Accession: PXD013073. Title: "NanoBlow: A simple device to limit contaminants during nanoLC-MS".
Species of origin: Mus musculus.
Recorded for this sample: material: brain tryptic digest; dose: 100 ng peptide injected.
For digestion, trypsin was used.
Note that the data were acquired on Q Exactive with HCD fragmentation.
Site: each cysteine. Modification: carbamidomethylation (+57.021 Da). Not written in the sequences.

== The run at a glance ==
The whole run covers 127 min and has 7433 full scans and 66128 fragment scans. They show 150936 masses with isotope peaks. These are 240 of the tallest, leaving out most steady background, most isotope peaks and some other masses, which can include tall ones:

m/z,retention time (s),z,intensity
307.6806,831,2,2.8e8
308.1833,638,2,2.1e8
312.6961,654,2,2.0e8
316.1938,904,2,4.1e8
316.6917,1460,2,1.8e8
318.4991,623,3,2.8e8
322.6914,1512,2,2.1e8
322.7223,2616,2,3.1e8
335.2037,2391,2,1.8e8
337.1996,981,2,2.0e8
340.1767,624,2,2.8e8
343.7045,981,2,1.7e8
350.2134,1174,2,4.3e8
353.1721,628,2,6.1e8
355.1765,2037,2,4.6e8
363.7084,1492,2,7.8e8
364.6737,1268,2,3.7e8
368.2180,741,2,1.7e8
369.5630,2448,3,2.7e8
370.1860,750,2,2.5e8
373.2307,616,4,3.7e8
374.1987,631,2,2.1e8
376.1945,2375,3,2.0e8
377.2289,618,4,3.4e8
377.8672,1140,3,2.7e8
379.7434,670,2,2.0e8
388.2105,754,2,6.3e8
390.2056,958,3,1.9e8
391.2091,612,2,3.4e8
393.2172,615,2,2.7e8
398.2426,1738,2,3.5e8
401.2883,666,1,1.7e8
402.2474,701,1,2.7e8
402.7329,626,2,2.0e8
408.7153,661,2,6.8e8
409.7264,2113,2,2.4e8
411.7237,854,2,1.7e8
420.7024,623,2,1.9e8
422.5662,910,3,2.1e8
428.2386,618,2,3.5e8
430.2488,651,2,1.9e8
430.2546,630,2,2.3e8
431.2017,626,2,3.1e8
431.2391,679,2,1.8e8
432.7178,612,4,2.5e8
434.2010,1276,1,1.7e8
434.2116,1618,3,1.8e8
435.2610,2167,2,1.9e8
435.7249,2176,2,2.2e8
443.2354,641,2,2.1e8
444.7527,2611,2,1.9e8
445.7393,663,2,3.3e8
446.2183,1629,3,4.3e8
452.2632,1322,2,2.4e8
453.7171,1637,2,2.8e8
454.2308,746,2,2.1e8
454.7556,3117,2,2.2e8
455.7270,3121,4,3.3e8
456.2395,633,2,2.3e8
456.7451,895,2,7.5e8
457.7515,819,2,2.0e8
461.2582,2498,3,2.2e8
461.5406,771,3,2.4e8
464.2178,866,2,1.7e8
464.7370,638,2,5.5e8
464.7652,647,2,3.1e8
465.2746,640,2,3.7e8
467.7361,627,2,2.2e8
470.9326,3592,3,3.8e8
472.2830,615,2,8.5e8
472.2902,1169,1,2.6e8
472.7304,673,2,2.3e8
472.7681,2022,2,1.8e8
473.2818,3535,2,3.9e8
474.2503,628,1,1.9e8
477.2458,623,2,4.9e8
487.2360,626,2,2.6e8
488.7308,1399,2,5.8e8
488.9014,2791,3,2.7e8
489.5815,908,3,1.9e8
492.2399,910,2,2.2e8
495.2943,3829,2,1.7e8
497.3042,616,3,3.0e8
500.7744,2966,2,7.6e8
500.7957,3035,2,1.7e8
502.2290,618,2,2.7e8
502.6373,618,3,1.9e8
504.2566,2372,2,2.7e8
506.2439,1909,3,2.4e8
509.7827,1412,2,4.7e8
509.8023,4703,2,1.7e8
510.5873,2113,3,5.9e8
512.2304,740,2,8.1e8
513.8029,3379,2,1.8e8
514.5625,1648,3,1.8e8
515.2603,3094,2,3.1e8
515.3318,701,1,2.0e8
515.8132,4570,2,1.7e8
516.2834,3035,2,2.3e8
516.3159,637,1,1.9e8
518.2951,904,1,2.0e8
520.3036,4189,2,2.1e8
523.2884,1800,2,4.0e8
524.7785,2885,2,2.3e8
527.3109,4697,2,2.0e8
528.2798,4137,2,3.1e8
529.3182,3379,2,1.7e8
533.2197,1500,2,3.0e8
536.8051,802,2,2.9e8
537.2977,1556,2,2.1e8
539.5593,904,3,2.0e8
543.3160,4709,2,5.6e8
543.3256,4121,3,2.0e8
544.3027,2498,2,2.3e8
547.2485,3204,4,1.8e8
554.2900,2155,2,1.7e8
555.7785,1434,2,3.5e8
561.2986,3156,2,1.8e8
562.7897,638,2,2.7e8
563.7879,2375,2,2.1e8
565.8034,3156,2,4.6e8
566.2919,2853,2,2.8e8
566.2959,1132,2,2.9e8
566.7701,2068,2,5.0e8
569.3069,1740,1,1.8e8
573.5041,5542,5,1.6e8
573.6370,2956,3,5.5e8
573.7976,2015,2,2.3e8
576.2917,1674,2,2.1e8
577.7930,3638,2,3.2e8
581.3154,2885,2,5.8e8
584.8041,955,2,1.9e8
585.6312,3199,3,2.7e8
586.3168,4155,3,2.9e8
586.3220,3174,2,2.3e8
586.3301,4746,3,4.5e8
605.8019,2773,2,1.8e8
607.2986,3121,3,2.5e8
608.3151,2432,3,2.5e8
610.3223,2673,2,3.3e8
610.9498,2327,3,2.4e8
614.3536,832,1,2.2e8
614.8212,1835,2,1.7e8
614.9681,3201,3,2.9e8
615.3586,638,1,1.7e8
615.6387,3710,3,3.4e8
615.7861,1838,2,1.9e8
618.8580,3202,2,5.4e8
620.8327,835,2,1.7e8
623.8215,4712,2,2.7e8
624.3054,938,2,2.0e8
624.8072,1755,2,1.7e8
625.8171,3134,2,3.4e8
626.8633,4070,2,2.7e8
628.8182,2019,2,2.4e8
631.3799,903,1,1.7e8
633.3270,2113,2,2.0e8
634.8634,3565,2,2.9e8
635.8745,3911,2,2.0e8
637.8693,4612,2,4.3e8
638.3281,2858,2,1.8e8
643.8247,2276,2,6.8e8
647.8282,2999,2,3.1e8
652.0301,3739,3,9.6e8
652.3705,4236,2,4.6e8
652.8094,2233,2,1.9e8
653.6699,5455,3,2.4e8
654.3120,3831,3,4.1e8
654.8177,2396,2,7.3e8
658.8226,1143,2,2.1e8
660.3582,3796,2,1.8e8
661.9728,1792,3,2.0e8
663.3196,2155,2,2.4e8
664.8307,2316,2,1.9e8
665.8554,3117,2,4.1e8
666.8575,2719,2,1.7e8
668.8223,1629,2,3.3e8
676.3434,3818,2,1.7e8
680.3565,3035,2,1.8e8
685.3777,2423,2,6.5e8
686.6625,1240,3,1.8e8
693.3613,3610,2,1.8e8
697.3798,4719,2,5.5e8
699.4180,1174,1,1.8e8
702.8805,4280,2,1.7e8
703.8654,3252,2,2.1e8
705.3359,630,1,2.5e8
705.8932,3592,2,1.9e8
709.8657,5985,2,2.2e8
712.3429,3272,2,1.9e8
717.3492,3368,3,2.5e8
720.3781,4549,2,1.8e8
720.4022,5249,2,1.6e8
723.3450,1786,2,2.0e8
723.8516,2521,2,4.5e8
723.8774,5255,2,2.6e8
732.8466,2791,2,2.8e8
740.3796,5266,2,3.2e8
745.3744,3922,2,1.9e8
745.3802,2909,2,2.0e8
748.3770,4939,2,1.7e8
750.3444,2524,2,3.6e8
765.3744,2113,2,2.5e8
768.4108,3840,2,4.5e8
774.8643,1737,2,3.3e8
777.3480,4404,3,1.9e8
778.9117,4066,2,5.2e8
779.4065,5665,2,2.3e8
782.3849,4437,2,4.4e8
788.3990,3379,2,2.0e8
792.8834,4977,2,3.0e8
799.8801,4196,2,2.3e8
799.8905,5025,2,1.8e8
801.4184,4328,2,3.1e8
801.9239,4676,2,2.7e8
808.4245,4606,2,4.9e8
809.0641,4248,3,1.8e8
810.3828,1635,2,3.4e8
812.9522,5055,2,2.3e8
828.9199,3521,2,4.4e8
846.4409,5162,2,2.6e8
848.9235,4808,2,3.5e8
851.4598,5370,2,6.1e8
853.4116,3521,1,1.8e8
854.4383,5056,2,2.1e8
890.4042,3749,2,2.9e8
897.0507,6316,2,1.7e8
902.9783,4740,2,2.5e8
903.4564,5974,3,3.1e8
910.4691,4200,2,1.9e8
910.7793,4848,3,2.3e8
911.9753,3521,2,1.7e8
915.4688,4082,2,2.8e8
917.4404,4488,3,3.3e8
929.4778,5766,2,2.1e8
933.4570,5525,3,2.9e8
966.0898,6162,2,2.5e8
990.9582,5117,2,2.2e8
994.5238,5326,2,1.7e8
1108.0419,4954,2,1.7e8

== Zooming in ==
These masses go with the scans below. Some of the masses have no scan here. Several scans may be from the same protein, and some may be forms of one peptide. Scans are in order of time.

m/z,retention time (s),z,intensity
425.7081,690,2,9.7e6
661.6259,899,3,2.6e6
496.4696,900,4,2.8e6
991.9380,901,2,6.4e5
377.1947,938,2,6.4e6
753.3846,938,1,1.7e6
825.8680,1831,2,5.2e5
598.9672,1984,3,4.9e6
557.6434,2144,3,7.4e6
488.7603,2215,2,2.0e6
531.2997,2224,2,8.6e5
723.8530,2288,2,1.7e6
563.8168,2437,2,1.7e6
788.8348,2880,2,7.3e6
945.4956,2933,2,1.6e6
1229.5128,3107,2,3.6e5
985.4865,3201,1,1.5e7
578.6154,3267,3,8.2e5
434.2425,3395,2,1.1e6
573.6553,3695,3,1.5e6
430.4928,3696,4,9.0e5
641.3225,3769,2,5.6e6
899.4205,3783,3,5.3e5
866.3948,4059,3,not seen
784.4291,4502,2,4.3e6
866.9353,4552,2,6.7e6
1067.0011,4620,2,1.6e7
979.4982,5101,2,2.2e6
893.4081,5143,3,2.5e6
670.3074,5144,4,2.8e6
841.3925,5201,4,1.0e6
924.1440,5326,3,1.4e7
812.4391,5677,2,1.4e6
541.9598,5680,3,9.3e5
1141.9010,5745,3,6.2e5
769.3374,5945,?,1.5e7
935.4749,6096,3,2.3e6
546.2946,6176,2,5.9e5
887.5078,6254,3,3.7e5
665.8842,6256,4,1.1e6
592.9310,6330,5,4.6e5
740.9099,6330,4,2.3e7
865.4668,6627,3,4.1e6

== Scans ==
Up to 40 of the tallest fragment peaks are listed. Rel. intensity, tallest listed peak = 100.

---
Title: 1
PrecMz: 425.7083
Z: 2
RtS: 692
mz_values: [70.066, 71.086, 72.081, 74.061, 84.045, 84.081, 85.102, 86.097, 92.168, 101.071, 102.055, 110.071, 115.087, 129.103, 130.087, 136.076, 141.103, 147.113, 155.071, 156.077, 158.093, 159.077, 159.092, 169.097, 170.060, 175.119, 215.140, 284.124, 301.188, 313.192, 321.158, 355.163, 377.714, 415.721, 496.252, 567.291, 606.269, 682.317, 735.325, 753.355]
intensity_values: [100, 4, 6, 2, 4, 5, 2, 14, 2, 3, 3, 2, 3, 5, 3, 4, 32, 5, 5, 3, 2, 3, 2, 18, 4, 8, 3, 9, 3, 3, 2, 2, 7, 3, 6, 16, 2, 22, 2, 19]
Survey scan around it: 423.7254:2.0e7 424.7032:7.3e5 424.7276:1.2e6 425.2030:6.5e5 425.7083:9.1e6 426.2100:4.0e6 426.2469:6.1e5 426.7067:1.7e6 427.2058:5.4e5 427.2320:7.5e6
Candidate peptides:
1. PADAGTYR	0.80
Ions assigned: 70.066 immonium P, 74.061 immonium T, 136.076 immonium Y, 141.103 a2, 158.093 y1-NH3, 159.077 int(GT), 169.097 b2, 175.119 y1, 284.124 b3, 321.158 y2-NH3, 355.163 b4, 496.252 y4, 567.291 y5, 682.317 y6, 753.355 y7

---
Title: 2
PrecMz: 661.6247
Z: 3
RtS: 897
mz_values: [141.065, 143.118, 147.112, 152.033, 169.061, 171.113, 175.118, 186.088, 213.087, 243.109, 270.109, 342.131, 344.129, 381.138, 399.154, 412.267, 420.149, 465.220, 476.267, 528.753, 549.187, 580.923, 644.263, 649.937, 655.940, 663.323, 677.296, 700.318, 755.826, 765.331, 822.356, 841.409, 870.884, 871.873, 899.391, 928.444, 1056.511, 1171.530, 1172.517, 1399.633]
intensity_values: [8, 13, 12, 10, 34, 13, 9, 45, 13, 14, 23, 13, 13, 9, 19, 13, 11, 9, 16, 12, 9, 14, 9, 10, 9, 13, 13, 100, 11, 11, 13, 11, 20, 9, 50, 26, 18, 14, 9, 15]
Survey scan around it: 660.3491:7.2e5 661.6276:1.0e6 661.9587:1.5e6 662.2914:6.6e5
Candidate peptides:
1. GQGPDEPMDGASGENEHKK	0.99
Protein: Inositol 1,4,5-trisphosphate-gated calcium channel ITPR1 (Itpr1, P11881)
Ions assigned: 147.112 y1, 169.061 b2-NH3, 186.088 b2, 213.087 int(PD), 243.109 b3, 270.109 int(GPD), 342.131 int(PDE), 344.129 int(PMD), 399.154 int(GPDE), 412.267 y3, 528.753 y10²⁺, 580.923 y16³⁺, 655.940 precursor-NH3³⁺, 700.318 y13²⁺, 755.826 y14-H2O²⁺, 822.356 y15²⁺, 841.409 y7, 870.884 y16²⁺, 899.391 y17²⁺, 928.444 y8, 1056.511 y10, 1171.530 y11, 1399.633 y13

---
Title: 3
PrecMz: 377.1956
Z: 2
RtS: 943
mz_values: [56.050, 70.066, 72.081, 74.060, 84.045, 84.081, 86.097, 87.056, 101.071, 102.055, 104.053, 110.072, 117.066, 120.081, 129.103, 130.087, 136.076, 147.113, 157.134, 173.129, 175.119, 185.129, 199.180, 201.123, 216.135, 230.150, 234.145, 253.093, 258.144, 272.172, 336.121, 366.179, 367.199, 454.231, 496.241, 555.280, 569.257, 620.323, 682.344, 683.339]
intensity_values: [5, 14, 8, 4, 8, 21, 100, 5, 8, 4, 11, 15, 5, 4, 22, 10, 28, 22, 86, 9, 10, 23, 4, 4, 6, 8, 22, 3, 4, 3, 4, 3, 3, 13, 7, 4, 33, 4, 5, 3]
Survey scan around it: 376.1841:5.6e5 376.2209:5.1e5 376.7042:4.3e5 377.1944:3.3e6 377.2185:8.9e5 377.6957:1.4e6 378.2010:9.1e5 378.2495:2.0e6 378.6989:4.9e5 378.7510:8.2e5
Candidate peptides:
1. ALDGYSK	0.99
Protein: AP-2 complex subunit alpha-2 (Ap2a2, P17427) (or a close relative)
Ions assigned: 84.081 immonium K-NH3, 86.097 immonium L/I, 129.103 y1-H2O, 130.087 y1-NH3, 136.076 immonium Y, 147.113 y1, 157.134 a2, 185.129 b2, 216.135 y2-H2O, 234.145 y2, 336.121 int(DGY), 454.231 y4, 569.257 y5, 682.344 y6

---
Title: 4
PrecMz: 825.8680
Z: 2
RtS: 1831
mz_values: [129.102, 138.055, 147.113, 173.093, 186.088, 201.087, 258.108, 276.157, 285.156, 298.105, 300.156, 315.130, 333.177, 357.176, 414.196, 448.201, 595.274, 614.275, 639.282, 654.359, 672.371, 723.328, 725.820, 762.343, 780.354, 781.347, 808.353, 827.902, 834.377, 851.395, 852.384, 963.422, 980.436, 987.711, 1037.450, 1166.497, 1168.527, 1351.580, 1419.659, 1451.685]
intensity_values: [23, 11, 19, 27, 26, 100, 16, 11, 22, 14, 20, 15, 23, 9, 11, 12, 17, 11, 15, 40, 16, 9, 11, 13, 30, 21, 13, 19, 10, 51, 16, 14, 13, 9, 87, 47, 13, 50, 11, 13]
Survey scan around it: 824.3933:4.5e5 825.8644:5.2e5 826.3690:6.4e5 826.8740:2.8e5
Candidate peptides:
1. AEVGQEGEAGQFDGEK	0.99
Protein: A-kinase anchor protein 12 (Akap12, Q9WTQ5)
Ions assigned: 129.102 y1-H2O, 147.113 y1, 173.093 a2, 186.088 int(GQ), 201.087 b2, 258.108 int(QE), 276.157 y2, 285.156 int(VGQ), 300.156 b3, 315.130 int(GQE), 333.177 y3, 357.176 b4, 414.196 int(EVGQ), 448.201 y4, 595.274 y5, 614.275 b6, 723.328 y6, 725.820 y14²⁺, 762.343 y7-H2O, 780.354 y7, 781.347 y15-H2O²⁺, 834.377 y8-NH3, 851.395 y8, 963.422 y9-NH3, 980.436 y9, 1037.450 y10, 1166.497 y11, 1351.580 y13

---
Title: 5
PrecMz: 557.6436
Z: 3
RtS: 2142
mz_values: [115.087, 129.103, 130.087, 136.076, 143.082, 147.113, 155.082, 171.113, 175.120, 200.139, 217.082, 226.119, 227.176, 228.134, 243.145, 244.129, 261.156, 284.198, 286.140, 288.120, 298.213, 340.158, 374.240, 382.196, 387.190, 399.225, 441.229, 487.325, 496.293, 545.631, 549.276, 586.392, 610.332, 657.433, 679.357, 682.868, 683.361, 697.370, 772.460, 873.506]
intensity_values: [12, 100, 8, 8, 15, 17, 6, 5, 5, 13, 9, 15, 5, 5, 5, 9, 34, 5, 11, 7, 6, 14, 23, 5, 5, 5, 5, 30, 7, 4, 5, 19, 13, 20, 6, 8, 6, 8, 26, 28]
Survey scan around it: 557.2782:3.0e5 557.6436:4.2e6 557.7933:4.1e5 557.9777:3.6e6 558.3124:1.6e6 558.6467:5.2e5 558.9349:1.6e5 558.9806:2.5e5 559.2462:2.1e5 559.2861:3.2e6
Candidate peptides:
1. AAKPGANSTTDAVLLNK	0.99
Protein: Inositol 1,4,5-trisphosphate-gated calcium channel ITPR1 (Itpr1, P11881)
Ions assigned: 115.087 a2, 129.103 y1-H2O, 130.087 y1-NH3, 143.082 b2, 147.113 y1, 155.082 int(PG), 171.113 int(AV), 200.139 int(AK), 217.082 int(TD), 226.119 int(PGA), 227.176 int(LL), 228.134 int(LN), 243.145 y2-H2O, 244.129 y2-NH3, 261.156 y2, 284.198 int(AVL), 286.140 int(DAV), 288.120 int(TDA), 374.240 y3, 387.190 int(TDAV), 399.225 int(DAVL), 441.229 b10-H2O²⁺, 487.325 y4, 496.293 b6, 586.392 y5, 610.332 b7, 657.433 y6, 679.357 b8-H2O, 697.370 b8, 772.460 y7, 873.506 y8

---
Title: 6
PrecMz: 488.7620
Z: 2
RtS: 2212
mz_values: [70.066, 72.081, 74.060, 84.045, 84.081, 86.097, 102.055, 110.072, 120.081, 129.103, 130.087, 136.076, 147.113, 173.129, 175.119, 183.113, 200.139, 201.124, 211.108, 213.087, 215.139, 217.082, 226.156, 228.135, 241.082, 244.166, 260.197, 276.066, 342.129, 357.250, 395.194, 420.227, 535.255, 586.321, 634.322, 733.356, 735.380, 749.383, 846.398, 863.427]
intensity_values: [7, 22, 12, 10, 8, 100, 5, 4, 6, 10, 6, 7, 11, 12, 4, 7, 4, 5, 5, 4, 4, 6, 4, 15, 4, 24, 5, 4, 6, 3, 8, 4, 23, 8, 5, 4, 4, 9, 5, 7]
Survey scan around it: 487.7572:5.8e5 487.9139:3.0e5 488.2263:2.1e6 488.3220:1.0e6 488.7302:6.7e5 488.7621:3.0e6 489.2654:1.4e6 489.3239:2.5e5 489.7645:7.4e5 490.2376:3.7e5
Candidate peptides:
1. INYGGDIPK	0.95
Protein: SEC14-like protein 2 (Sec14l2, Q99J08)
Ions assigned: 70.066 immonium P, 84.081 immonium K-NH3, 86.097 immonium L/I, 129.103 y1-H2O, 130.087 y1-NH3, 136.076 immonium Y, 147.113 y1, 200.139 a2, 211.108 b2-NH3, 226.156 y2-H2O, 228.135 b2, 244.166 y2, 357.250 y3, 586.321 y6, 733.356 b7, 749.383 y7, 846.398 y8-NH3, 863.427 y8

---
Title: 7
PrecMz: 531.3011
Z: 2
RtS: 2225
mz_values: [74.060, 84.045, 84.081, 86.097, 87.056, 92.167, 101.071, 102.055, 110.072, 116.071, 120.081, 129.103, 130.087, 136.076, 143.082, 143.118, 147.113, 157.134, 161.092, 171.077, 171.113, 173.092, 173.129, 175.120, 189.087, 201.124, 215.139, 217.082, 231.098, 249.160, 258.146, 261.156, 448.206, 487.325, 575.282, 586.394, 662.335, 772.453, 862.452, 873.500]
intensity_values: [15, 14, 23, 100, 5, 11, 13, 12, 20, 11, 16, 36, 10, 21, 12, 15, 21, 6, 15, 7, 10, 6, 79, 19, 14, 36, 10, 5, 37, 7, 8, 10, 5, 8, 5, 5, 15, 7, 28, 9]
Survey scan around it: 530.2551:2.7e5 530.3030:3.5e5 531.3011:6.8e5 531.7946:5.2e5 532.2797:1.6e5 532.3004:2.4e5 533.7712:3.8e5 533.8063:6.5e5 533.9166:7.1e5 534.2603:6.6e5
Relative to scan 5, this peptide measures about 609.32 Da lighter. Recurring here: that scan's y1, y2, y4, y5, y7 and y8.
Candidate peptides:
1. STTDAVLLNK	0.99
Protein: Inositol 1,4,5-trisphosphate-gated calcium channel ITPR1 (Itpr1, P11881)
Ions assigned: 74.060 immonium T, 84.081 immonium K-NH3, 86.097 immonium L/I, 87.056 immonium N, 129.103 y1-H2O, 130.087 y1-NH3, 147.113 y1, 161.092 a2, 171.077 b2-H2O, 189.087 b2, 261.156 y2, 487.325 y4, 586.394 y5, 772.453 y7, 873.500 y8

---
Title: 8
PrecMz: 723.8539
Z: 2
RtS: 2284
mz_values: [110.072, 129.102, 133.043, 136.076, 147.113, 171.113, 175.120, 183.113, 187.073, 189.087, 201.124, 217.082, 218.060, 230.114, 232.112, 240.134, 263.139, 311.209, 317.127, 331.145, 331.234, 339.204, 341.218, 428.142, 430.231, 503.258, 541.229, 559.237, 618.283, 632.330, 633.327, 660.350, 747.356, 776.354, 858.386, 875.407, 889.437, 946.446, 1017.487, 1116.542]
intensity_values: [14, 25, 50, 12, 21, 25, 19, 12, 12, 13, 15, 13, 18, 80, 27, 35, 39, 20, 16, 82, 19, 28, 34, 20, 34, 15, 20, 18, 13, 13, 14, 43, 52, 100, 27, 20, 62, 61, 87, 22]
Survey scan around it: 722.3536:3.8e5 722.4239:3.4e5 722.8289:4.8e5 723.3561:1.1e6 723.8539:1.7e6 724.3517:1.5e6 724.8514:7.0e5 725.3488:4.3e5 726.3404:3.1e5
Candidate peptides:
1. LGCVAAQN[Deamidated]GEDAIK	0.98
Protein: Protein kinase C epsilon type (Prkce, P16054)
Ions assigned: 129.102 y1-H2O, 133.043 immonium C(cam), 147.113 y1, 171.113 b2, 317.127 int(GCV), 331.145 b3, 331.234 y3, 632.330 y6, 747.356 y7, 858.386 y8-NH3, 875.407 y8, 946.446 y9, 1017.487 y10, 1116.542 y11

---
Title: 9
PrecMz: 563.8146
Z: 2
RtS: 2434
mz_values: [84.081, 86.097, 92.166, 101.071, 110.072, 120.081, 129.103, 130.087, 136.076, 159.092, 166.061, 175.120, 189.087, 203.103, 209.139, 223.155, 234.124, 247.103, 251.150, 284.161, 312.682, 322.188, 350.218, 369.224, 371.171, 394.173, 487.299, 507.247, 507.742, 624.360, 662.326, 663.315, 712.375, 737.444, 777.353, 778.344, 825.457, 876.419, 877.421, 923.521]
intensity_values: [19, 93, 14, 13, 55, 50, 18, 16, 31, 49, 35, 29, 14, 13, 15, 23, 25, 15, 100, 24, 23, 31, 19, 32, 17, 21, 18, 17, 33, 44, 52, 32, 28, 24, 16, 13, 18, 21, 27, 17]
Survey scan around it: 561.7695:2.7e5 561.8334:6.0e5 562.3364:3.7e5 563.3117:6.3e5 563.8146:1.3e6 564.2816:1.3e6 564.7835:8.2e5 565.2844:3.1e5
Candidate peptides:
1. TSLLNTQPPR	0.90
2. TTWLHQALR selected as M+1	0.05
Another sequence also explains some of the peaks.
Protein: CLIP-associating protein 1 (Clasp1, Q80TV8)
Ions assigned (first sequence): 86.097 immonium L/I, 101.071 immonium Q, 175.120 y1, 189.087 b2, 284.161 b3-H2O, 369.224 y3, 712.375 y6, 825.457 y7
Probable co-eluting peptide: LHVDPENFR [z=2] - 251.150 b2, 322.188 y2, 350.218 b3, 662.326 y5, 777.353 y6, 876.419 y7

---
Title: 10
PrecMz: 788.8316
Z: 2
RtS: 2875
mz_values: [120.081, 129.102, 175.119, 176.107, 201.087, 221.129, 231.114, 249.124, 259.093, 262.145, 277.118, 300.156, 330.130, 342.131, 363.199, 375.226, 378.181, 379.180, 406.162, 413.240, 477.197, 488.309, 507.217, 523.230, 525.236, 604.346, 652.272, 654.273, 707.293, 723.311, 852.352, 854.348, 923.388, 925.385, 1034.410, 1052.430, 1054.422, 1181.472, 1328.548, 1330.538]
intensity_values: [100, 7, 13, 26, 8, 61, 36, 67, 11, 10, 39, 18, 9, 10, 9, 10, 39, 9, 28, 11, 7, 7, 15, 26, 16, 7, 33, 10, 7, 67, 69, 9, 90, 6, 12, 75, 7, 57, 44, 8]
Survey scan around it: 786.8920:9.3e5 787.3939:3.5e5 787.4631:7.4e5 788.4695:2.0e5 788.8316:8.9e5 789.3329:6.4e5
Candidate peptides:
1. FTFEEAEAECTSR	0.99
Protein: Versican core protein (Vcan, Q62059)
Ions assigned: 120.081 immonium F, 175.119 y1, 201.087 int(EA), 221.129 a2, 231.114 b2-H2O, 249.124 b2, 259.093 int(EE), 277.118 int(FE), 330.130 int(EEA), 363.199 y3, 378.181 b3-H2O, 406.162 int(FEE), 477.197 int(FEEA), 507.217 b4-H2O, 523.230 y4, 525.236 b4, 652.272 y5, 654.273 b5, 723.311 y6, 852.352 y7, 854.348 b7, 923.388 y8, 925.385 b8, 1034.410 y9-H2O, 1052.430 y9, 1181.472 y10, 1328.548 y11

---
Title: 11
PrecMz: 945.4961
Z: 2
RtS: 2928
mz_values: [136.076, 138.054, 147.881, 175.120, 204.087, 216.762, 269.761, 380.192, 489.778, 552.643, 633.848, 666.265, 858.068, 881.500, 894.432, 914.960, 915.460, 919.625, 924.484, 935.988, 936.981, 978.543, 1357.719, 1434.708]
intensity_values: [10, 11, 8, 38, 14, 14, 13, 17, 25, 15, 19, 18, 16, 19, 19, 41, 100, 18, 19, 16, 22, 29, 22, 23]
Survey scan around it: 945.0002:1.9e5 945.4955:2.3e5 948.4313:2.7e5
Candidate peptides: unassigned

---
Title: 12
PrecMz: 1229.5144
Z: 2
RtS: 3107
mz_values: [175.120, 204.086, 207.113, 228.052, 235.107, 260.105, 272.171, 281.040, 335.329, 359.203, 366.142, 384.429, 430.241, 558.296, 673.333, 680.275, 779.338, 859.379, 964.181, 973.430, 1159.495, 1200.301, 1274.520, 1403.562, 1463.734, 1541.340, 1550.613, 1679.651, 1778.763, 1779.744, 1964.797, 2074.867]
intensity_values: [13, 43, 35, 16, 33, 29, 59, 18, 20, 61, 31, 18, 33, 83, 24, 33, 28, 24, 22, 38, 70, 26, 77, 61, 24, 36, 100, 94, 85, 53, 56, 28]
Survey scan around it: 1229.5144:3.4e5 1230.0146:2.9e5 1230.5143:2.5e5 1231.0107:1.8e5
Candidate peptides:
1. AYMQGEVEFEDGENGEDGAASPR	0.99
Protein: Inositol 1,4,5-trisphosphate-gated calcium channel ITPR1 (Itpr1, P11881)
Ions assigned: 175.120 y1, 207.113 a2, 235.107 b2, 260.105 int(MQ), 272.171 y2, 359.203 y3, 366.142 b3, 430.241 y4, 558.296 y6, 673.333 y7, 680.275 b6, 779.338 b7, 859.379 y9, 973.430 y10, 1159.495 y12, 1274.520 y13, 1403.562 y14, 1550.613 y15, 1679.651 y16, 1778.763 y17, 1964.797 y19, 2074.867 y20-H2O

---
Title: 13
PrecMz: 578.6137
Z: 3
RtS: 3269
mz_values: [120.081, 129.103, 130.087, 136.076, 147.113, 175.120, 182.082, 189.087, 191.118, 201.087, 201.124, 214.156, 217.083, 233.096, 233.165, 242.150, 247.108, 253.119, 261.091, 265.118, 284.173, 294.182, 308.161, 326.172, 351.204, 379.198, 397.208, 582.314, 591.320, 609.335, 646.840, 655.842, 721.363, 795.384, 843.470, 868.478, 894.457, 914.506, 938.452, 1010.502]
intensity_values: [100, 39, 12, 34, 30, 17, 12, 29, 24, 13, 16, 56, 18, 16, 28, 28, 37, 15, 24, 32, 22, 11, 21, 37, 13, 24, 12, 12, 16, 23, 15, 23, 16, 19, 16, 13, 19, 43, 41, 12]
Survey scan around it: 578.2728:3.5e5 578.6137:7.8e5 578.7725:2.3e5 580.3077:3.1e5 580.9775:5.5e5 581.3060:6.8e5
Candidate peptides:
1. EYMEEAIMKPLDHK	0.99
Protein: 6-pyruvoyl tetrahydrobiopterin synthase (Pts, Q9R1Z7)
Ions assigned: 129.103 y1-H2O, 130.087 y1-NH3, 136.076 immonium Y, 147.113 y1, 265.118 a2, 284.173 y2, 326.172 int(PLD), 582.314 y10-H2O²⁺, 591.320 y10²⁺, 609.335 y5, 646.840 y11-H2O²⁺, 655.842 y11²⁺, 721.363 y12²⁺, 868.478 y7

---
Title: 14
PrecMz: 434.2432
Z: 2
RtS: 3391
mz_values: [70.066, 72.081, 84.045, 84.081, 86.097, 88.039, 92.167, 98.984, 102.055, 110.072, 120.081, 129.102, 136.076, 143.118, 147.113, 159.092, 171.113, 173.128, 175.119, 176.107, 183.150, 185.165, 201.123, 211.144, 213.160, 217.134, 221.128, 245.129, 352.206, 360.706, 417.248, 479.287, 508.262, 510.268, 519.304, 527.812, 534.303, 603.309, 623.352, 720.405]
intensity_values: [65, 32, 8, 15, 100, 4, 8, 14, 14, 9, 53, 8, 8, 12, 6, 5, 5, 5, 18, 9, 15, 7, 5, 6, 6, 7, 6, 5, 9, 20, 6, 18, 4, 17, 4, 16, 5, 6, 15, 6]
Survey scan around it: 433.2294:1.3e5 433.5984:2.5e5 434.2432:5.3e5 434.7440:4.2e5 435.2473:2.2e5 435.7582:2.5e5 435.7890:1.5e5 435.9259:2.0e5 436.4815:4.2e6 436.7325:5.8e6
Candidate peptides:
1. FPLTSFR	0.99
Protein: Cannabinoid receptor 1 (Cnr1, P47746)
Ions assigned: 70.066 immonium P, 86.097 immonium L/I, 120.081 immonium F, 175.119 y1, 183.150 int(PL-CO), 211.144 int(PL), 217.134 a2, 245.129 b2, 360.706 y6²⁺, 510.268 y4, 623.352 y5, 720.405 y6

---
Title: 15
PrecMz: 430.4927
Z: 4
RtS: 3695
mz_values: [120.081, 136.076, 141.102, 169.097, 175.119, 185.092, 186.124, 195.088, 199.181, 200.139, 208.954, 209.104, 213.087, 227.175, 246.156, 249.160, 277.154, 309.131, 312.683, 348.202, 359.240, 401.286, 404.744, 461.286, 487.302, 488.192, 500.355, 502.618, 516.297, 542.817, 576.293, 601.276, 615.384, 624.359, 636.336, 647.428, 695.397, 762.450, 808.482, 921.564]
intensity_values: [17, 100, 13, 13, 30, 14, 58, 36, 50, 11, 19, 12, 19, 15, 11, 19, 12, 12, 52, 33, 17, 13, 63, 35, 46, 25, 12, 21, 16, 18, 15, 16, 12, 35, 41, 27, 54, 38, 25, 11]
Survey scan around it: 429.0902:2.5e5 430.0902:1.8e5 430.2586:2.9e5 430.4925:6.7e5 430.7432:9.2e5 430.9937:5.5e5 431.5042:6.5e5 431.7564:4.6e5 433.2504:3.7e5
Candidate peptides:
1. NVGHNIYILAHQLAR	0.99
Protein: Inositol 1,4,5-trisphosphate-gated calcium channel ITPR1 (Itpr1, P11881)
Ions assigned: 136.076 immonium Y, 175.119 y1, 186.124 a2, 195.088 int(GH), 199.181 int(IL-CO), 209.104 int(AH), 227.175 int(IL), 246.156 y2, 249.160 int(IY-CO), 277.154 int(IY), 309.131 int(GHN), 312.683 y5²⁺, 348.202 y6²⁺, 359.240 y3, 404.744 y7²⁺, 461.286 y8²⁺, 487.302 y4, 502.618 y13³⁺, 542.817 y9²⁺, 624.359 y5, 695.397 y6, 808.482 y7, 921.564 y8

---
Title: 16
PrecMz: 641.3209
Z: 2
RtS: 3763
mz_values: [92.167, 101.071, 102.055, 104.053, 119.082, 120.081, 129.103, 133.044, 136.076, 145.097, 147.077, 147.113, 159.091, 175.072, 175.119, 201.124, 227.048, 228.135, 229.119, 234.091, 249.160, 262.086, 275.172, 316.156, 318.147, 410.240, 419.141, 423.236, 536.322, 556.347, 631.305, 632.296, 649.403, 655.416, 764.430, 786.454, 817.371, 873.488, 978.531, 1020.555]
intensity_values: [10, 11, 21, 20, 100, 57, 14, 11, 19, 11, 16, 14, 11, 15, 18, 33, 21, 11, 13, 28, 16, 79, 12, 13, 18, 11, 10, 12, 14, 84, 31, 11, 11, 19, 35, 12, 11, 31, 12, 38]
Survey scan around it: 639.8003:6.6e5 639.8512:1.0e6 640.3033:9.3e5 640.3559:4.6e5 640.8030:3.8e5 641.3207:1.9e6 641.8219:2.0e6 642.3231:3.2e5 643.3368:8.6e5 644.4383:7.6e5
Candidate peptides:
1. TCFSMVPALQK	0.99
Protein: Isochorismatase domain-containing protein 2A (Isoc2a, P85094)
Ions assigned: 101.071 immonium Q, 104.053 immonium M, 120.081 immonium F, 129.103 y1-H2O, 133.044 immonium C(cam), 147.113 y1, 234.091 a2, 262.086 b2, 275.172 y2, 318.147 int(SMV), 410.240 int(PALQ), 556.347 y5, 655.416 y6, 786.454 y7, 873.488 y8, 1020.555 y9

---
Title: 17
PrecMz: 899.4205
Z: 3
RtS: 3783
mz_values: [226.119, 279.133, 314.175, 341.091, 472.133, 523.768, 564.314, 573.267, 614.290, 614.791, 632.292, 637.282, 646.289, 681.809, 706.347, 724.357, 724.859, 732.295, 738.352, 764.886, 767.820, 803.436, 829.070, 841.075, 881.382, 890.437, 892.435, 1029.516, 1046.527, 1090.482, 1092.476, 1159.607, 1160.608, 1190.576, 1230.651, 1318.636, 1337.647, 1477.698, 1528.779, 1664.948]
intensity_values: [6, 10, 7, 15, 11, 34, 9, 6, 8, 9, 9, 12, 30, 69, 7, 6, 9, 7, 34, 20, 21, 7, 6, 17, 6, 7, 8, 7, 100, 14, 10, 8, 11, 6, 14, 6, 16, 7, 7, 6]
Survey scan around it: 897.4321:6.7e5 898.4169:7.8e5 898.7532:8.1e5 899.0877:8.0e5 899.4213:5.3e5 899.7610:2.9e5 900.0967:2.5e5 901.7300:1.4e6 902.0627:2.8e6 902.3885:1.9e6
Candidate peptides:
1. LSEGQEEENLENEM[Oxidation]KKAQEDAEK selected as M+2	0.50
Protein: Rab GTPase-binding effector protein 1 (Rabep1, O35551), if the peptide is right
Ions assigned: 523.768 y9²⁺, 1029.516 y9-NH3, 1090.482 y18²⁺

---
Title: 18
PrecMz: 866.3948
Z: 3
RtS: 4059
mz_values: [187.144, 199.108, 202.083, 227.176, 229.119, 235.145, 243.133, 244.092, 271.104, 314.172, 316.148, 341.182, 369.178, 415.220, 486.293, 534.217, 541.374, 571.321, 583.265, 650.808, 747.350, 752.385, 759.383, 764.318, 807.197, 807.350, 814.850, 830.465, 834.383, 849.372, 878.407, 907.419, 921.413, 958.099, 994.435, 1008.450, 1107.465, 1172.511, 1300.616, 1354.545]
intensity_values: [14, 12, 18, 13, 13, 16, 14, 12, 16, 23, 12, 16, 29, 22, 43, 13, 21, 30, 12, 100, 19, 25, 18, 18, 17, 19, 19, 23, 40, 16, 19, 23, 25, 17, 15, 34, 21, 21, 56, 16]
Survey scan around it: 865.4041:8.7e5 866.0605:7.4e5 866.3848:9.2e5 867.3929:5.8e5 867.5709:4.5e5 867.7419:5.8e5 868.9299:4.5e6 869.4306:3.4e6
Candidate peptides:
1. EAELDSELIIESCDASSASEESPK selected as M+1	0.60
Protein: Reticulon-1 (Rtn1, Q8K0T0), if the peptide is right
Ions assigned: 314.172 y3-NH3, 747.350 y7, 834.383 y8, 921.413 y9, 1354.545 y13

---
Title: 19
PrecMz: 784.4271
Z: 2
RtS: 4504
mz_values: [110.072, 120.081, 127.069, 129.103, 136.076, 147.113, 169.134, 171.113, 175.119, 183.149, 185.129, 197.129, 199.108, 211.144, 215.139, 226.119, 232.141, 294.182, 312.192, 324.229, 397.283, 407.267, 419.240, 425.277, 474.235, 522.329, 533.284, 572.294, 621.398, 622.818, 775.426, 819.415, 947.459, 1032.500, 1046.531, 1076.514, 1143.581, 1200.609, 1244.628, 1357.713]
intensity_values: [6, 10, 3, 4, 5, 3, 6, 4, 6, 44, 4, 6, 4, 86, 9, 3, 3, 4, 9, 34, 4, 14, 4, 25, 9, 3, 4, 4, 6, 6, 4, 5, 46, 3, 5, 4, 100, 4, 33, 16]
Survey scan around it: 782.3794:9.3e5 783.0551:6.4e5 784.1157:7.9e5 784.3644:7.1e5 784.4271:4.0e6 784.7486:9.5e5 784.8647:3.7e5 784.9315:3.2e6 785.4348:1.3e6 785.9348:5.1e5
Candidate peptides:
1. PLITPVPTSENPFR	0.99
Protein: Guanine nucleotide-binding protein G(I)/G(S)/G(O) subunit gamma-3 (Gng3, P63216)
Ions assigned: 120.081 immonium F, 169.134 int(PV-CO), 171.113 int(TP-CO), 175.119 y1, 183.149 a2, 197.129 int(PV), 199.108 int(TP), 211.144 b2, 215.139 int(IT), 294.182 int(PVP), 312.192 int(ITP), 324.229 b3, 397.283 a4, 407.267 b4-H2O, 419.240 y3, 425.277 b4, 474.235 y8²⁺, 522.329 b5, 533.284 y4, 572.294 y10²⁺, 621.398 b6, 622.818 y11²⁺, 775.426 precursor-H2O²⁺, 947.459 y8, 1046.531 y9, 1143.581 y10, 1244.628 y11, 1357.713 y12

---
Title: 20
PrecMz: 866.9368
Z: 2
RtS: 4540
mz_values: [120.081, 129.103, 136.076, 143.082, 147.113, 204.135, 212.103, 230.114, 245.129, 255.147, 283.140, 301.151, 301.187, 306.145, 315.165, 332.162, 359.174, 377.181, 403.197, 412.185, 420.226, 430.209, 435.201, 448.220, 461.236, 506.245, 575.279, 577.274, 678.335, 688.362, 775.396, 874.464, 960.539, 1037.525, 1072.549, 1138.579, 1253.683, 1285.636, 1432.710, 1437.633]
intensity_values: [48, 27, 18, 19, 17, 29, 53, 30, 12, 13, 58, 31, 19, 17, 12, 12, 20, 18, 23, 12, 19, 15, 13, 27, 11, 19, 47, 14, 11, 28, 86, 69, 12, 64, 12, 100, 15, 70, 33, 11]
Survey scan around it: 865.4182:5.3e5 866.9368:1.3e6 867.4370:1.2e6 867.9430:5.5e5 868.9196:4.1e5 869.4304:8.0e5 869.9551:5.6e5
Candidate peptides:
1. AASAFFTYVSLNQEGK	0.99
Protein: Cytosolic acyl coenzyme A thioester hydrolase (Acot7, Q91V12)
Ions assigned: 120.081 immonium F, 129.103 y1-H2O, 136.076 immonium Y, 143.082 b2, 147.113 y1, 204.135 y2, 212.103 b3-H2O, 230.114 b3, 283.140 b4-H2O, 301.151 b4, 306.145 int(SAF), 315.165 y3-H2O, 377.181 int(ASAF), 412.185 int(FTY), 420.226 a5, 430.209 b5-H2O, 448.220 b5, 461.236 y4, 575.279 y5, 577.274 b6-H2O, 688.362 y6, 775.396 y7, 874.464 y8, 1037.525 y9, 1138.579 y10, 1285.636 y11, 1432.710 y12

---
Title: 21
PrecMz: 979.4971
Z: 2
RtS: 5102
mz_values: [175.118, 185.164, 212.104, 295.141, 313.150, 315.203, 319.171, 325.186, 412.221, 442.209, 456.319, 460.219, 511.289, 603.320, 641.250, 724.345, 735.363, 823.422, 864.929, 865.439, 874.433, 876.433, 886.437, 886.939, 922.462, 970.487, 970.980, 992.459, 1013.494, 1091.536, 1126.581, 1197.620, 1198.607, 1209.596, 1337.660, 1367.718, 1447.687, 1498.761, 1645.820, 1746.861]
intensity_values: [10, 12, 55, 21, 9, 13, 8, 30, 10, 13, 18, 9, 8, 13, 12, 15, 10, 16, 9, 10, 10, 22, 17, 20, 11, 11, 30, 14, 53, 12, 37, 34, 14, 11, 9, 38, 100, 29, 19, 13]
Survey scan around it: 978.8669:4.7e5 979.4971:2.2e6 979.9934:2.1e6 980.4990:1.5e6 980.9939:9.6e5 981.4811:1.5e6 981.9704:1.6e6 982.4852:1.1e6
Candidate peptides:
1. NPTFMGLALHCIANVGSR	0.99
Protein: AP-2 complex subunit alpha-2 (Ap2a2, P17427)
Ions assigned: 175.118 y1, 212.104 b2, 295.141 b3-H2O, 313.150 b3, 319.171 y3, 442.209 b4-H2O, 460.219 b4, 603.320 y6, 823.422 y15²⁺, 864.929 y16-H2O²⁺, 865.439 y16-NH3²⁺, 876.433 y8, 922.462 y17²⁺, 970.487 precursor-H2O²⁺, 970.980 precursor-NH3²⁺, 1013.494 y9, 1126.581 y10, 1197.620 y11, 1337.660 b12-H2O, 1367.718 y13, 1498.761 y14, 1645.820 y15, 1746.861 y16

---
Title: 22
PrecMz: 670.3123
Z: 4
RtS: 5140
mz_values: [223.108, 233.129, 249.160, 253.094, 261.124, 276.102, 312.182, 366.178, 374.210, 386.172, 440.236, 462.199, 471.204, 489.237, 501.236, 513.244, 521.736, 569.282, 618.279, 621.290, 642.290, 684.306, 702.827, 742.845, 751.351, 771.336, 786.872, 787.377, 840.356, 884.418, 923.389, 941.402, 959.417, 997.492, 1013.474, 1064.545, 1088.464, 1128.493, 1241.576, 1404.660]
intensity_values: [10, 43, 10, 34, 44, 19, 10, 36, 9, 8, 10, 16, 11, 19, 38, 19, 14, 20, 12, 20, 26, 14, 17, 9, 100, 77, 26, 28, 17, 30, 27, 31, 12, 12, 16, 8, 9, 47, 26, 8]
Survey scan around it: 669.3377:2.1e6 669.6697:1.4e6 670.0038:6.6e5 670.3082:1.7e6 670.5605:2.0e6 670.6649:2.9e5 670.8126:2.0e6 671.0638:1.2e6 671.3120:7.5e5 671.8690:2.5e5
Candidate peptides:
1. DHLFEESTFAPYIDELSDEQHR	0.99
Protein: Reticulon-1 (Rtn1, Q8K0T0)
Ions assigned: 233.129 int(PY-CO), 253.094 b2, 261.124 int(PY), 312.182 y2, 366.178 b3, 374.210 int(PYI), 386.172 b6²⁺, 440.236 y3, 471.204 b8-H2O²⁺, 489.237 int(PYID), 501.236 y12³⁺, 513.244 b4, 569.282 y4, 618.279 int(PYIDE), 621.290 y10²⁺, 642.290 b5, 684.306 y5, 702.827 y11²⁺, 742.845 y12-NH3²⁺, 751.351 y12²⁺, 771.336 b6, 786.872 y13²⁺, 787.377 y13²⁺ 13C, 840.356 b7-H2O, 884.418 y7, 941.402 b8-H2O, 959.417 b8, 1013.474 y8, 1088.464 b9-H2O, 1128.493 y9, 1241.576 y10, 1404.660 y11

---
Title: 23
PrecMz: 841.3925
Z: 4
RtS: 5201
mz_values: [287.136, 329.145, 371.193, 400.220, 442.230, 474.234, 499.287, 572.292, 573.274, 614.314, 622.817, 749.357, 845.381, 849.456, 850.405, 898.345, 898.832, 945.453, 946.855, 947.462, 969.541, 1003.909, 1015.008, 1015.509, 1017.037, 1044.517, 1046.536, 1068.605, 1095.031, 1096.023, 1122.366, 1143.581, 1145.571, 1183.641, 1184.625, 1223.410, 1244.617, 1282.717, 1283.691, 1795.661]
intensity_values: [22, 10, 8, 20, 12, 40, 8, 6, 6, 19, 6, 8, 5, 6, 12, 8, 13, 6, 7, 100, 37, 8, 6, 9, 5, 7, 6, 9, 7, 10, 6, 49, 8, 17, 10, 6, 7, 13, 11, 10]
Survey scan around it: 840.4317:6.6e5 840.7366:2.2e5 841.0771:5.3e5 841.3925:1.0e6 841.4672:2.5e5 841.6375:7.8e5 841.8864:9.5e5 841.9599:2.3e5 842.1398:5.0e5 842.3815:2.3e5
Relative to scan 19, this peptide measures about 1794.70 Da heavier. The peaks in common include that scan's y8, y8²⁺, y9, y10, y10²⁺, y11 and y11²⁺.
Candidate peptides:
1. AAADLMTYCDAHACEDPLITPVPTSENPFR	0.90
Protein: Guanine nucleotide-binding protein G(I)/G(S)/G(O) subunit gamma-3 (Gng3, P63216)
Ions assigned: 329.145 b4, 371.193 int(AADL), 442.230 b5, 474.234 y8²⁺, 572.292 y10²⁺, 573.274 b6, 614.314 y11-NH3²⁺, 622.817 y11²⁺, 749.357 y6, 850.405 y7, 898.345 b16²⁺, 946.855 b17²⁺, 947.462 y8, 1046.536 y9, 1143.581 y10, 1244.617 y11, 1795.661 b16

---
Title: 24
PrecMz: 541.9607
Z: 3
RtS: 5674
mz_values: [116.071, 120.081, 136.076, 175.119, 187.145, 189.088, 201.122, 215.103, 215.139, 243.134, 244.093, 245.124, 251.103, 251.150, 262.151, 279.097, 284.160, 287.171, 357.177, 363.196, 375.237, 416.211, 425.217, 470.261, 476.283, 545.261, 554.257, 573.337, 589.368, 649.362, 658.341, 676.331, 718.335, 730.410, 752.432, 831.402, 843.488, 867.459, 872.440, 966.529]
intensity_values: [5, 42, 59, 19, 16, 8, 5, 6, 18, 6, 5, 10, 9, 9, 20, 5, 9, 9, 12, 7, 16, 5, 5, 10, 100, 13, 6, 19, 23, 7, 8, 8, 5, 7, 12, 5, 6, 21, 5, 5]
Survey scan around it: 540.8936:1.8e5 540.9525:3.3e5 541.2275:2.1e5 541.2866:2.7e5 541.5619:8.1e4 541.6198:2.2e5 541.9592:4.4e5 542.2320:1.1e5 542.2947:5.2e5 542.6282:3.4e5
Candidate peptides:
1. STLNELVDYITISR	0.99
Protein: Serine/threonine-protein phosphatase 2A 56 kDa regulatory subunit epsilon isoform (Ppp2r5e, Q61151)
Ions assigned: 136.076 immonium Y, 175.119 y1, 187.145 int(TL-CO), 189.088 b2, 201.122 int(IS), 215.103 int(VD), 215.139 int(TL), 243.134 int(EL), 244.093 int(NE), 245.124 y2-NH3, 251.103 int(DY-CO), 262.151 y2, 279.097 int(DY), 284.160 b3-H2O, 357.177 int(LNE), 375.237 y3, 416.211 b4, 470.261 int(LNEL), 476.283 y4, 545.261 b5, 589.368 y5, 658.341 b6, 752.432 y6, 867.459 y7, 872.440 b8, 966.529 y8

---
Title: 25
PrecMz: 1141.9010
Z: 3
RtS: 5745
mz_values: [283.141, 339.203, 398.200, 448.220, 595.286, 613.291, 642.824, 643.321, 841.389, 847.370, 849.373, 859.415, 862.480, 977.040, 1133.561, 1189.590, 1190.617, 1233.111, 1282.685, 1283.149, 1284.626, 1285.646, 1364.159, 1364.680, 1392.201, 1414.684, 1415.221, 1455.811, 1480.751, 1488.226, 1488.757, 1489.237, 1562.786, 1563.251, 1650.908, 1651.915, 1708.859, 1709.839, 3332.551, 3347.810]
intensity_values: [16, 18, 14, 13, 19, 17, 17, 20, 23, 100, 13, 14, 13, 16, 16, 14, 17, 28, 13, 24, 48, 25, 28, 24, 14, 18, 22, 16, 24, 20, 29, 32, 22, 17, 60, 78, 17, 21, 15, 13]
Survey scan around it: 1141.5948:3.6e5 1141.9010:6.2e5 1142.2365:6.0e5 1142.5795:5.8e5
Candidate peptides:
1. AASAFFTYVSLN[Deamidated]QEGKPMPVPQLVPETEDEK	0.60
2. AASAFFTYVSLNQ[Deamidated]EGKPMPVPQLVPETEDEK	0.25
Too few site-determining ions to place the modification firmly.
Protein: Cytosolic acyl coenzyme A thioester hydrolase (Acot7, Q91V12), if the peptide is right
Ions assigned (first sequence): 283.141 b4-H2O, 339.203 int(PQL), 448.220 b5, 595.286 b6, 642.824 y11²⁺, 643.321 y11²⁺ 13C, 841.389 b8-H2O, 847.370 y7, 859.415 b8, 1133.561 y20²⁺, 1283.149 y23²⁺, 1284.626 y11, 1364.680 y24²⁺, 1415.221 y25²⁺, 1480.751 y13, 1488.757 y26²⁺, 1708.859 y15

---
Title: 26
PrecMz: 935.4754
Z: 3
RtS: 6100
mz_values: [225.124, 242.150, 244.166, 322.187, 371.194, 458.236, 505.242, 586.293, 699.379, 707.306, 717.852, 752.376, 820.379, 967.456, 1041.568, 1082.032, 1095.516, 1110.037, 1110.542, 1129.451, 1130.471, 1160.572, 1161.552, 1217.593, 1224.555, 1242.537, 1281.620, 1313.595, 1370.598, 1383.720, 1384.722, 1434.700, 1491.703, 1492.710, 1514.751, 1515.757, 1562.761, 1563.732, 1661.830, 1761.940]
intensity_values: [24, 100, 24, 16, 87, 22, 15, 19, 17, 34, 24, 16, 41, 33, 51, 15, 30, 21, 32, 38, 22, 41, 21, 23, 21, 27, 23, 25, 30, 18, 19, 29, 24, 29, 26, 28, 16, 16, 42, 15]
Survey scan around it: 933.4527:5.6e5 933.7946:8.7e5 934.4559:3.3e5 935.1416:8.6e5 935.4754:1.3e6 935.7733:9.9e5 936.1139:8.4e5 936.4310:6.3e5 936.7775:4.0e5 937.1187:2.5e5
Candidate peptides:
1. LQELTGSEGQVFMENVTQLLQSSHK selected as M+1	0.90
Protein: Anamorsin (Ciapin1, Q8WTY4)
Ions assigned: 225.124 b2-NH3, 242.150 b2, 371.194 b3, 458.236 y4, 586.293 y5, 699.379 y6, 1041.568 y9, 1110.037 y20²⁺, 1110.542 y20²⁺ 13C, 1160.572 y21²⁺, 1281.620 y23²⁺, 1383.720 y12, 1384.722 y12 13C, 1514.751 y13, 1515.757 y13 13C, 1661.830 y14

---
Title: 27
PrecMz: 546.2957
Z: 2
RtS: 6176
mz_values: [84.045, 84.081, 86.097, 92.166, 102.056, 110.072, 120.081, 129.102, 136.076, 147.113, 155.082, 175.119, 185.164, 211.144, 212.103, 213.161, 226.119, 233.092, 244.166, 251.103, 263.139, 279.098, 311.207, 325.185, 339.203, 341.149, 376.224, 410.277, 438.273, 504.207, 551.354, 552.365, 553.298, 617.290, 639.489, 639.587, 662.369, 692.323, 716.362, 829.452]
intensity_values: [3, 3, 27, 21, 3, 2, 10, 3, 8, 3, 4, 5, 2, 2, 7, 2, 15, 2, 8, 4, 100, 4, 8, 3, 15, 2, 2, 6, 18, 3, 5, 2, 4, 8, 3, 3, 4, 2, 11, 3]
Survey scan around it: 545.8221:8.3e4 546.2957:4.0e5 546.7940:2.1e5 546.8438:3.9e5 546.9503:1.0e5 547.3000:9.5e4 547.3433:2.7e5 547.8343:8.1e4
Candidate peptides:
1. YDPGALVIPF	0.99
Protein: Obg-like ATPase 1 (Ola1, Q9CZ30)
Ions assigned: 86.097 immonium L/I, 120.081 immonium F, 136.076 immonium Y, 155.082 int(PG), 185.164 int(LV-CO), 211.144 int(IP), 213.161 int(LV), 226.119 int(PGA), 251.103 a2, 263.139 y2, 279.098 b2, 339.203 int(PGAL), 341.149 int(DPGA), 376.224 y3, 438.273 int(PGALV), 504.207 b5, 551.354 int(PGALVI), 617.290 b6, 716.362 b7, 829.452 b8

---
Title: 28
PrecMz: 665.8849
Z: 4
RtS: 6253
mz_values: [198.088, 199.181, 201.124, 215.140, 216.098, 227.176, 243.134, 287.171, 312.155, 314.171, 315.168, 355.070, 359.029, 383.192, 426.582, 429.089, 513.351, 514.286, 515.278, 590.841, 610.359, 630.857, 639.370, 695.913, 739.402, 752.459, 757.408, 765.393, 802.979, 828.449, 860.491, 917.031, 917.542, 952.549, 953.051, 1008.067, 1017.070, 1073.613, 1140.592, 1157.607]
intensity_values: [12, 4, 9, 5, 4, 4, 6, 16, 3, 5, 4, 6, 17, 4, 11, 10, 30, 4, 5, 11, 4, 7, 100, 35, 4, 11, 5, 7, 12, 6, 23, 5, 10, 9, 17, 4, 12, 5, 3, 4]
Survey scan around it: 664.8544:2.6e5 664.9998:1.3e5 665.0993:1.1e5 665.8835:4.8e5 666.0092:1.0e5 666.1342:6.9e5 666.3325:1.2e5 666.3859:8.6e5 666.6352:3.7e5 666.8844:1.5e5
Candidate peptides:
1. ASGVSLLEALDTILPPTRPTDKPLR	0.99
Protein: Elongation factor 1-alpha 2 (Eef1a2, P62631)
Ions assigned: 198.088 b3-H2O, 199.181 int(LL-CO), 201.124 int(SL), 215.140 int(TI), 216.098 b3, 227.176 int(LL), 243.134 int(LE), 287.171 a4, 314.171 int(LEA), 315.168 b4, 426.582 y11³⁺, 513.351 y4, 515.278 b6, 590.841 y10²⁺, 610.359 b7-H2O, 630.857 y11-NH3²⁺, 639.370 y11²⁺, 695.913 y12²⁺, 739.402 b8-H2O, 752.459 y13²⁺, 757.408 b8, 802.979 y14²⁺, 828.449 b9, 860.491 y15²⁺, 917.031 y16²⁺, 952.549 y17²⁺, 953.051 y17²⁺ 13C, 1008.067 b20-H2O²⁺, 1017.070 b20²⁺, 1073.613 y19²⁺, 1157.607 b12

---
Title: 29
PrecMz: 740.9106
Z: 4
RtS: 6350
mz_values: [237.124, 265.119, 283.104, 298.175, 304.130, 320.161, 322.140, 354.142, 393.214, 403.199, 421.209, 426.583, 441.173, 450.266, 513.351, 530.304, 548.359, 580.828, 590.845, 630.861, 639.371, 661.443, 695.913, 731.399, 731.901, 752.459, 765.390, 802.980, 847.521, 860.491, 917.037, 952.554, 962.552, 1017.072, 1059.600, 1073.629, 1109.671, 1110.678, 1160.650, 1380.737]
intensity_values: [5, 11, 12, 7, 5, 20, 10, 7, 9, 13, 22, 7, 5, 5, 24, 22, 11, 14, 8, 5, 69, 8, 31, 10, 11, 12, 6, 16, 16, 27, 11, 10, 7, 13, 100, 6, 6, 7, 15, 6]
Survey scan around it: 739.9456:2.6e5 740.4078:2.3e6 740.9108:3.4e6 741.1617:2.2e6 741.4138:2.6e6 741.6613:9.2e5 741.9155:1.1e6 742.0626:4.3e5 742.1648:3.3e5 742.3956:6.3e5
Relative to scan 28, this peptide measures about 300.10 Da heavier. Recurring here: scan 28's y11²⁺, y11³⁺, y12²⁺, y13²⁺, y14²⁺, y15²⁺, y16²⁺ and y17²⁺.
Candidate peptides:
1. EGNASGVSLLEALDTILPPTRPTDKPLR	0.90
Protein: Elongation factor 1-alpha 2 (Eef1a2, P62631)
Ions assigned: 283.104 b3-H2O, 354.142 b4-H2O, 426.583 y11³⁺, 441.173 b5-H2O, 513.351 y4, 590.845 y10²⁺, 630.861 y11-NH3²⁺, 639.371 y11²⁺, 695.913 y12²⁺, 752.459 y13²⁺, 802.980 y14²⁺, 860.491 y15²⁺, 917.037 y16²⁺, 952.554 y17²⁺, 1017.072 y18²⁺

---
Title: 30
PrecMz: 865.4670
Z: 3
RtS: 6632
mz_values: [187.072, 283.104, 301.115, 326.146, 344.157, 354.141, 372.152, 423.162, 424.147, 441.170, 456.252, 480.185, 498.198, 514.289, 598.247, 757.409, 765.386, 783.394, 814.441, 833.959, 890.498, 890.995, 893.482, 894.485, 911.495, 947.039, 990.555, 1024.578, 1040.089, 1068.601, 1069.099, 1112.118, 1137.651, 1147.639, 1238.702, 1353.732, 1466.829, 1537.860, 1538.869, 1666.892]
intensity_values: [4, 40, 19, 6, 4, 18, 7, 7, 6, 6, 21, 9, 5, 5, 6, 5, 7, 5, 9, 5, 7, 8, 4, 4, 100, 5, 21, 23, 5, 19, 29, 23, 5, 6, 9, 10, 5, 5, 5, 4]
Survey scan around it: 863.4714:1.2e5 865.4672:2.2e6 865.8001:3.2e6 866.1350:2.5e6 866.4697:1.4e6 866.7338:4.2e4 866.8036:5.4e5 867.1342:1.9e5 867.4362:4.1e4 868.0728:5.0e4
Candidate peptides:
1. EGNASGVSLLEALDTILPPTRPTDK	0.99
Protein: Elongation factor 1-alpha 2 (Eef1a2, P62631)
Ions assigned: 187.072 b2, 283.104 b3-H2O, 301.115 b3, 344.157 a4, 354.141 b4-H2O, 372.152 b4, 441.170 b5-H2O, 456.252 y8²⁺, 498.198 b6-H2O, 598.247 b7-NH3, 814.441 y7, 833.959 y15²⁺, 890.498 y16²⁺, 890.995 y16²⁺ 13C, 893.482 y8-H2O, 894.485 y8-H2O 13C, 911.495 y8, 947.039 y17²⁺, 990.555 y18²⁺, 1024.578 y9, 1040.089 y19²⁺, 1068.601 y20²⁺, 1069.099 y20²⁺ 13C, 1112.118 y21²⁺, 1147.639 y22²⁺, 1238.702 y11, 1353.732 y12, 1466.829 y13, 1537.860 y14, 1538.869 y14 13C, 1666.892 y15

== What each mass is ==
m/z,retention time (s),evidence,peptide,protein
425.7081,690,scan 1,PADAGTYR (uncertain),-
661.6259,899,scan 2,GQGPDEPMDGASGENEHKK,Itpr1
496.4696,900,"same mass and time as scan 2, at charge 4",GQGPDEPMDGASGENEHKK,Itpr1
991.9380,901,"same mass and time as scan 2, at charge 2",GQGPDEPMDGASGENEHKK,Itpr1
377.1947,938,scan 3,ALDGYSK,Ap2a2 (or a close relative)
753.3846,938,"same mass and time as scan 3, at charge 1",ALDGYSK,Ap2a2 (or a close relative)
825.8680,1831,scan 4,AEVGQEGEAGQFDGEK,Akap12
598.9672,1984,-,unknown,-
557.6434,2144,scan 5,AAKPGANSTTDAVLLNK,Itpr1
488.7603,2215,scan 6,INYGGDIPK,Sec14l2
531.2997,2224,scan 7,STTDAVLLNK,Itpr1
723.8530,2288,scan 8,LGCVAAQN[Deamidated]GEDAIK,Prkce
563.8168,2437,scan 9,TSLLNTQPPR,Clasp1
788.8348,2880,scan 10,FTFEEAEAECTSR,Vcan
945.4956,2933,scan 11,unknown,-
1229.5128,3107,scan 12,AYMQGEVEFEDGENGEDGAASPR,Itpr1
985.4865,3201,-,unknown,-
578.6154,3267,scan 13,EYMEEAIMKPLDHK,Pts
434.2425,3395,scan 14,FPLTSFR,Cnr1
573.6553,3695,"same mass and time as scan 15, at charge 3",NVGHNIYILAHQLAR,Itpr1
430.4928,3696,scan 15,NVGHNIYILAHQLAR,Itpr1
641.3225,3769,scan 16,TCFSMVPALQK,Isoc2a
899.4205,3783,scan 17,LSEGQEEENLENEM[Oxidation]KKAQEDAEK selected as M+2 (uncertain),"Rabep1, if the peptide is right"
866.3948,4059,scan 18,EAELDSELIIESCDASSASEESPK selected as M+1 (uncertain),"Rtn1, if the peptide is right"
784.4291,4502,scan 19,PLITPVPTSENPFR,Gng3
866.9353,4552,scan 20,AASAFFTYVSLNQEGK,Acot7
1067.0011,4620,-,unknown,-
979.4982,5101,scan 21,NPTFMGLALHCIANVGSR,Ap2a2
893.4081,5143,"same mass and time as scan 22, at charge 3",DHLFEESTFAPYIDELSDEQHR,Rtn1
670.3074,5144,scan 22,DHLFEESTFAPYIDELSDEQHR,Rtn1
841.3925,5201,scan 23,AAADLMTYCDAHACEDPLITPVPTSENPFR,Gng3
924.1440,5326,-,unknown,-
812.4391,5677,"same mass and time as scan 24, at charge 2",STLNELVDYITISR,Ppp2r5e
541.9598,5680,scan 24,STLNELVDYITISR,Ppp2r5e
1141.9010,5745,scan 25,AASAFFTYVSLN[Deamidated]QEGKPMPVPQLVPETEDEK (uncertain),"Acot7, if the peptide is right"
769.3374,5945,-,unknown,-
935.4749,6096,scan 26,LQELTGSEGQVFMENVTQLLQSSHK selected as M+1,Ciapin1
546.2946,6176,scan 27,YDPGALVIPF,Ola1
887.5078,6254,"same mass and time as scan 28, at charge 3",ASGVSLLEALDTILPPTRPTDKPLR,Eef1a2
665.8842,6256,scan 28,ASGVSLLEALDTILPPTRPTDKPLR,Eef1a2
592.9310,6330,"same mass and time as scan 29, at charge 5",EGNASGVSLLEALDTILPPTRPTDKPLR,Eef1a2
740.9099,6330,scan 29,EGNASGVSLLEALDTILPPTRPTDKPLR,Eef1a2
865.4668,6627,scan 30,EGNASGVSLLEALDTILPPTRPTDK,Eef1a2

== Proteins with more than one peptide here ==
- Scans 2, 5, 7, 12 and 15: 5 peptides of Inositol 1,4,5-trisphosphate-gated calcium channel ITPR1 (Itpr1, P11881). These scans cover residues 75-91, 1136-1154 and 2127-2164 of its 2749 residues.
- Scans 3 and 21: 2 peptides of AP-2 complex subunit alpha-2 (Ap2a2, P17427). These scans cover residues 49-55 and 124-141 of its 938 residues. 1 of the peptides could also come from a close relative.
- Scans 19 and 23: 2 peptides of Guanine nucleotide-binding protein G(I)/G(S)/G(O) subunit gamma-3 (Gng3, P63216). These scans cover residues 37-66 of its 75 residues.
- Scans 28, 29 and 30: 3 peptides of Elongation factor 1-alpha 2 (Eef1a2, P62631). These scans cover residues 220-247 of its 463 residues.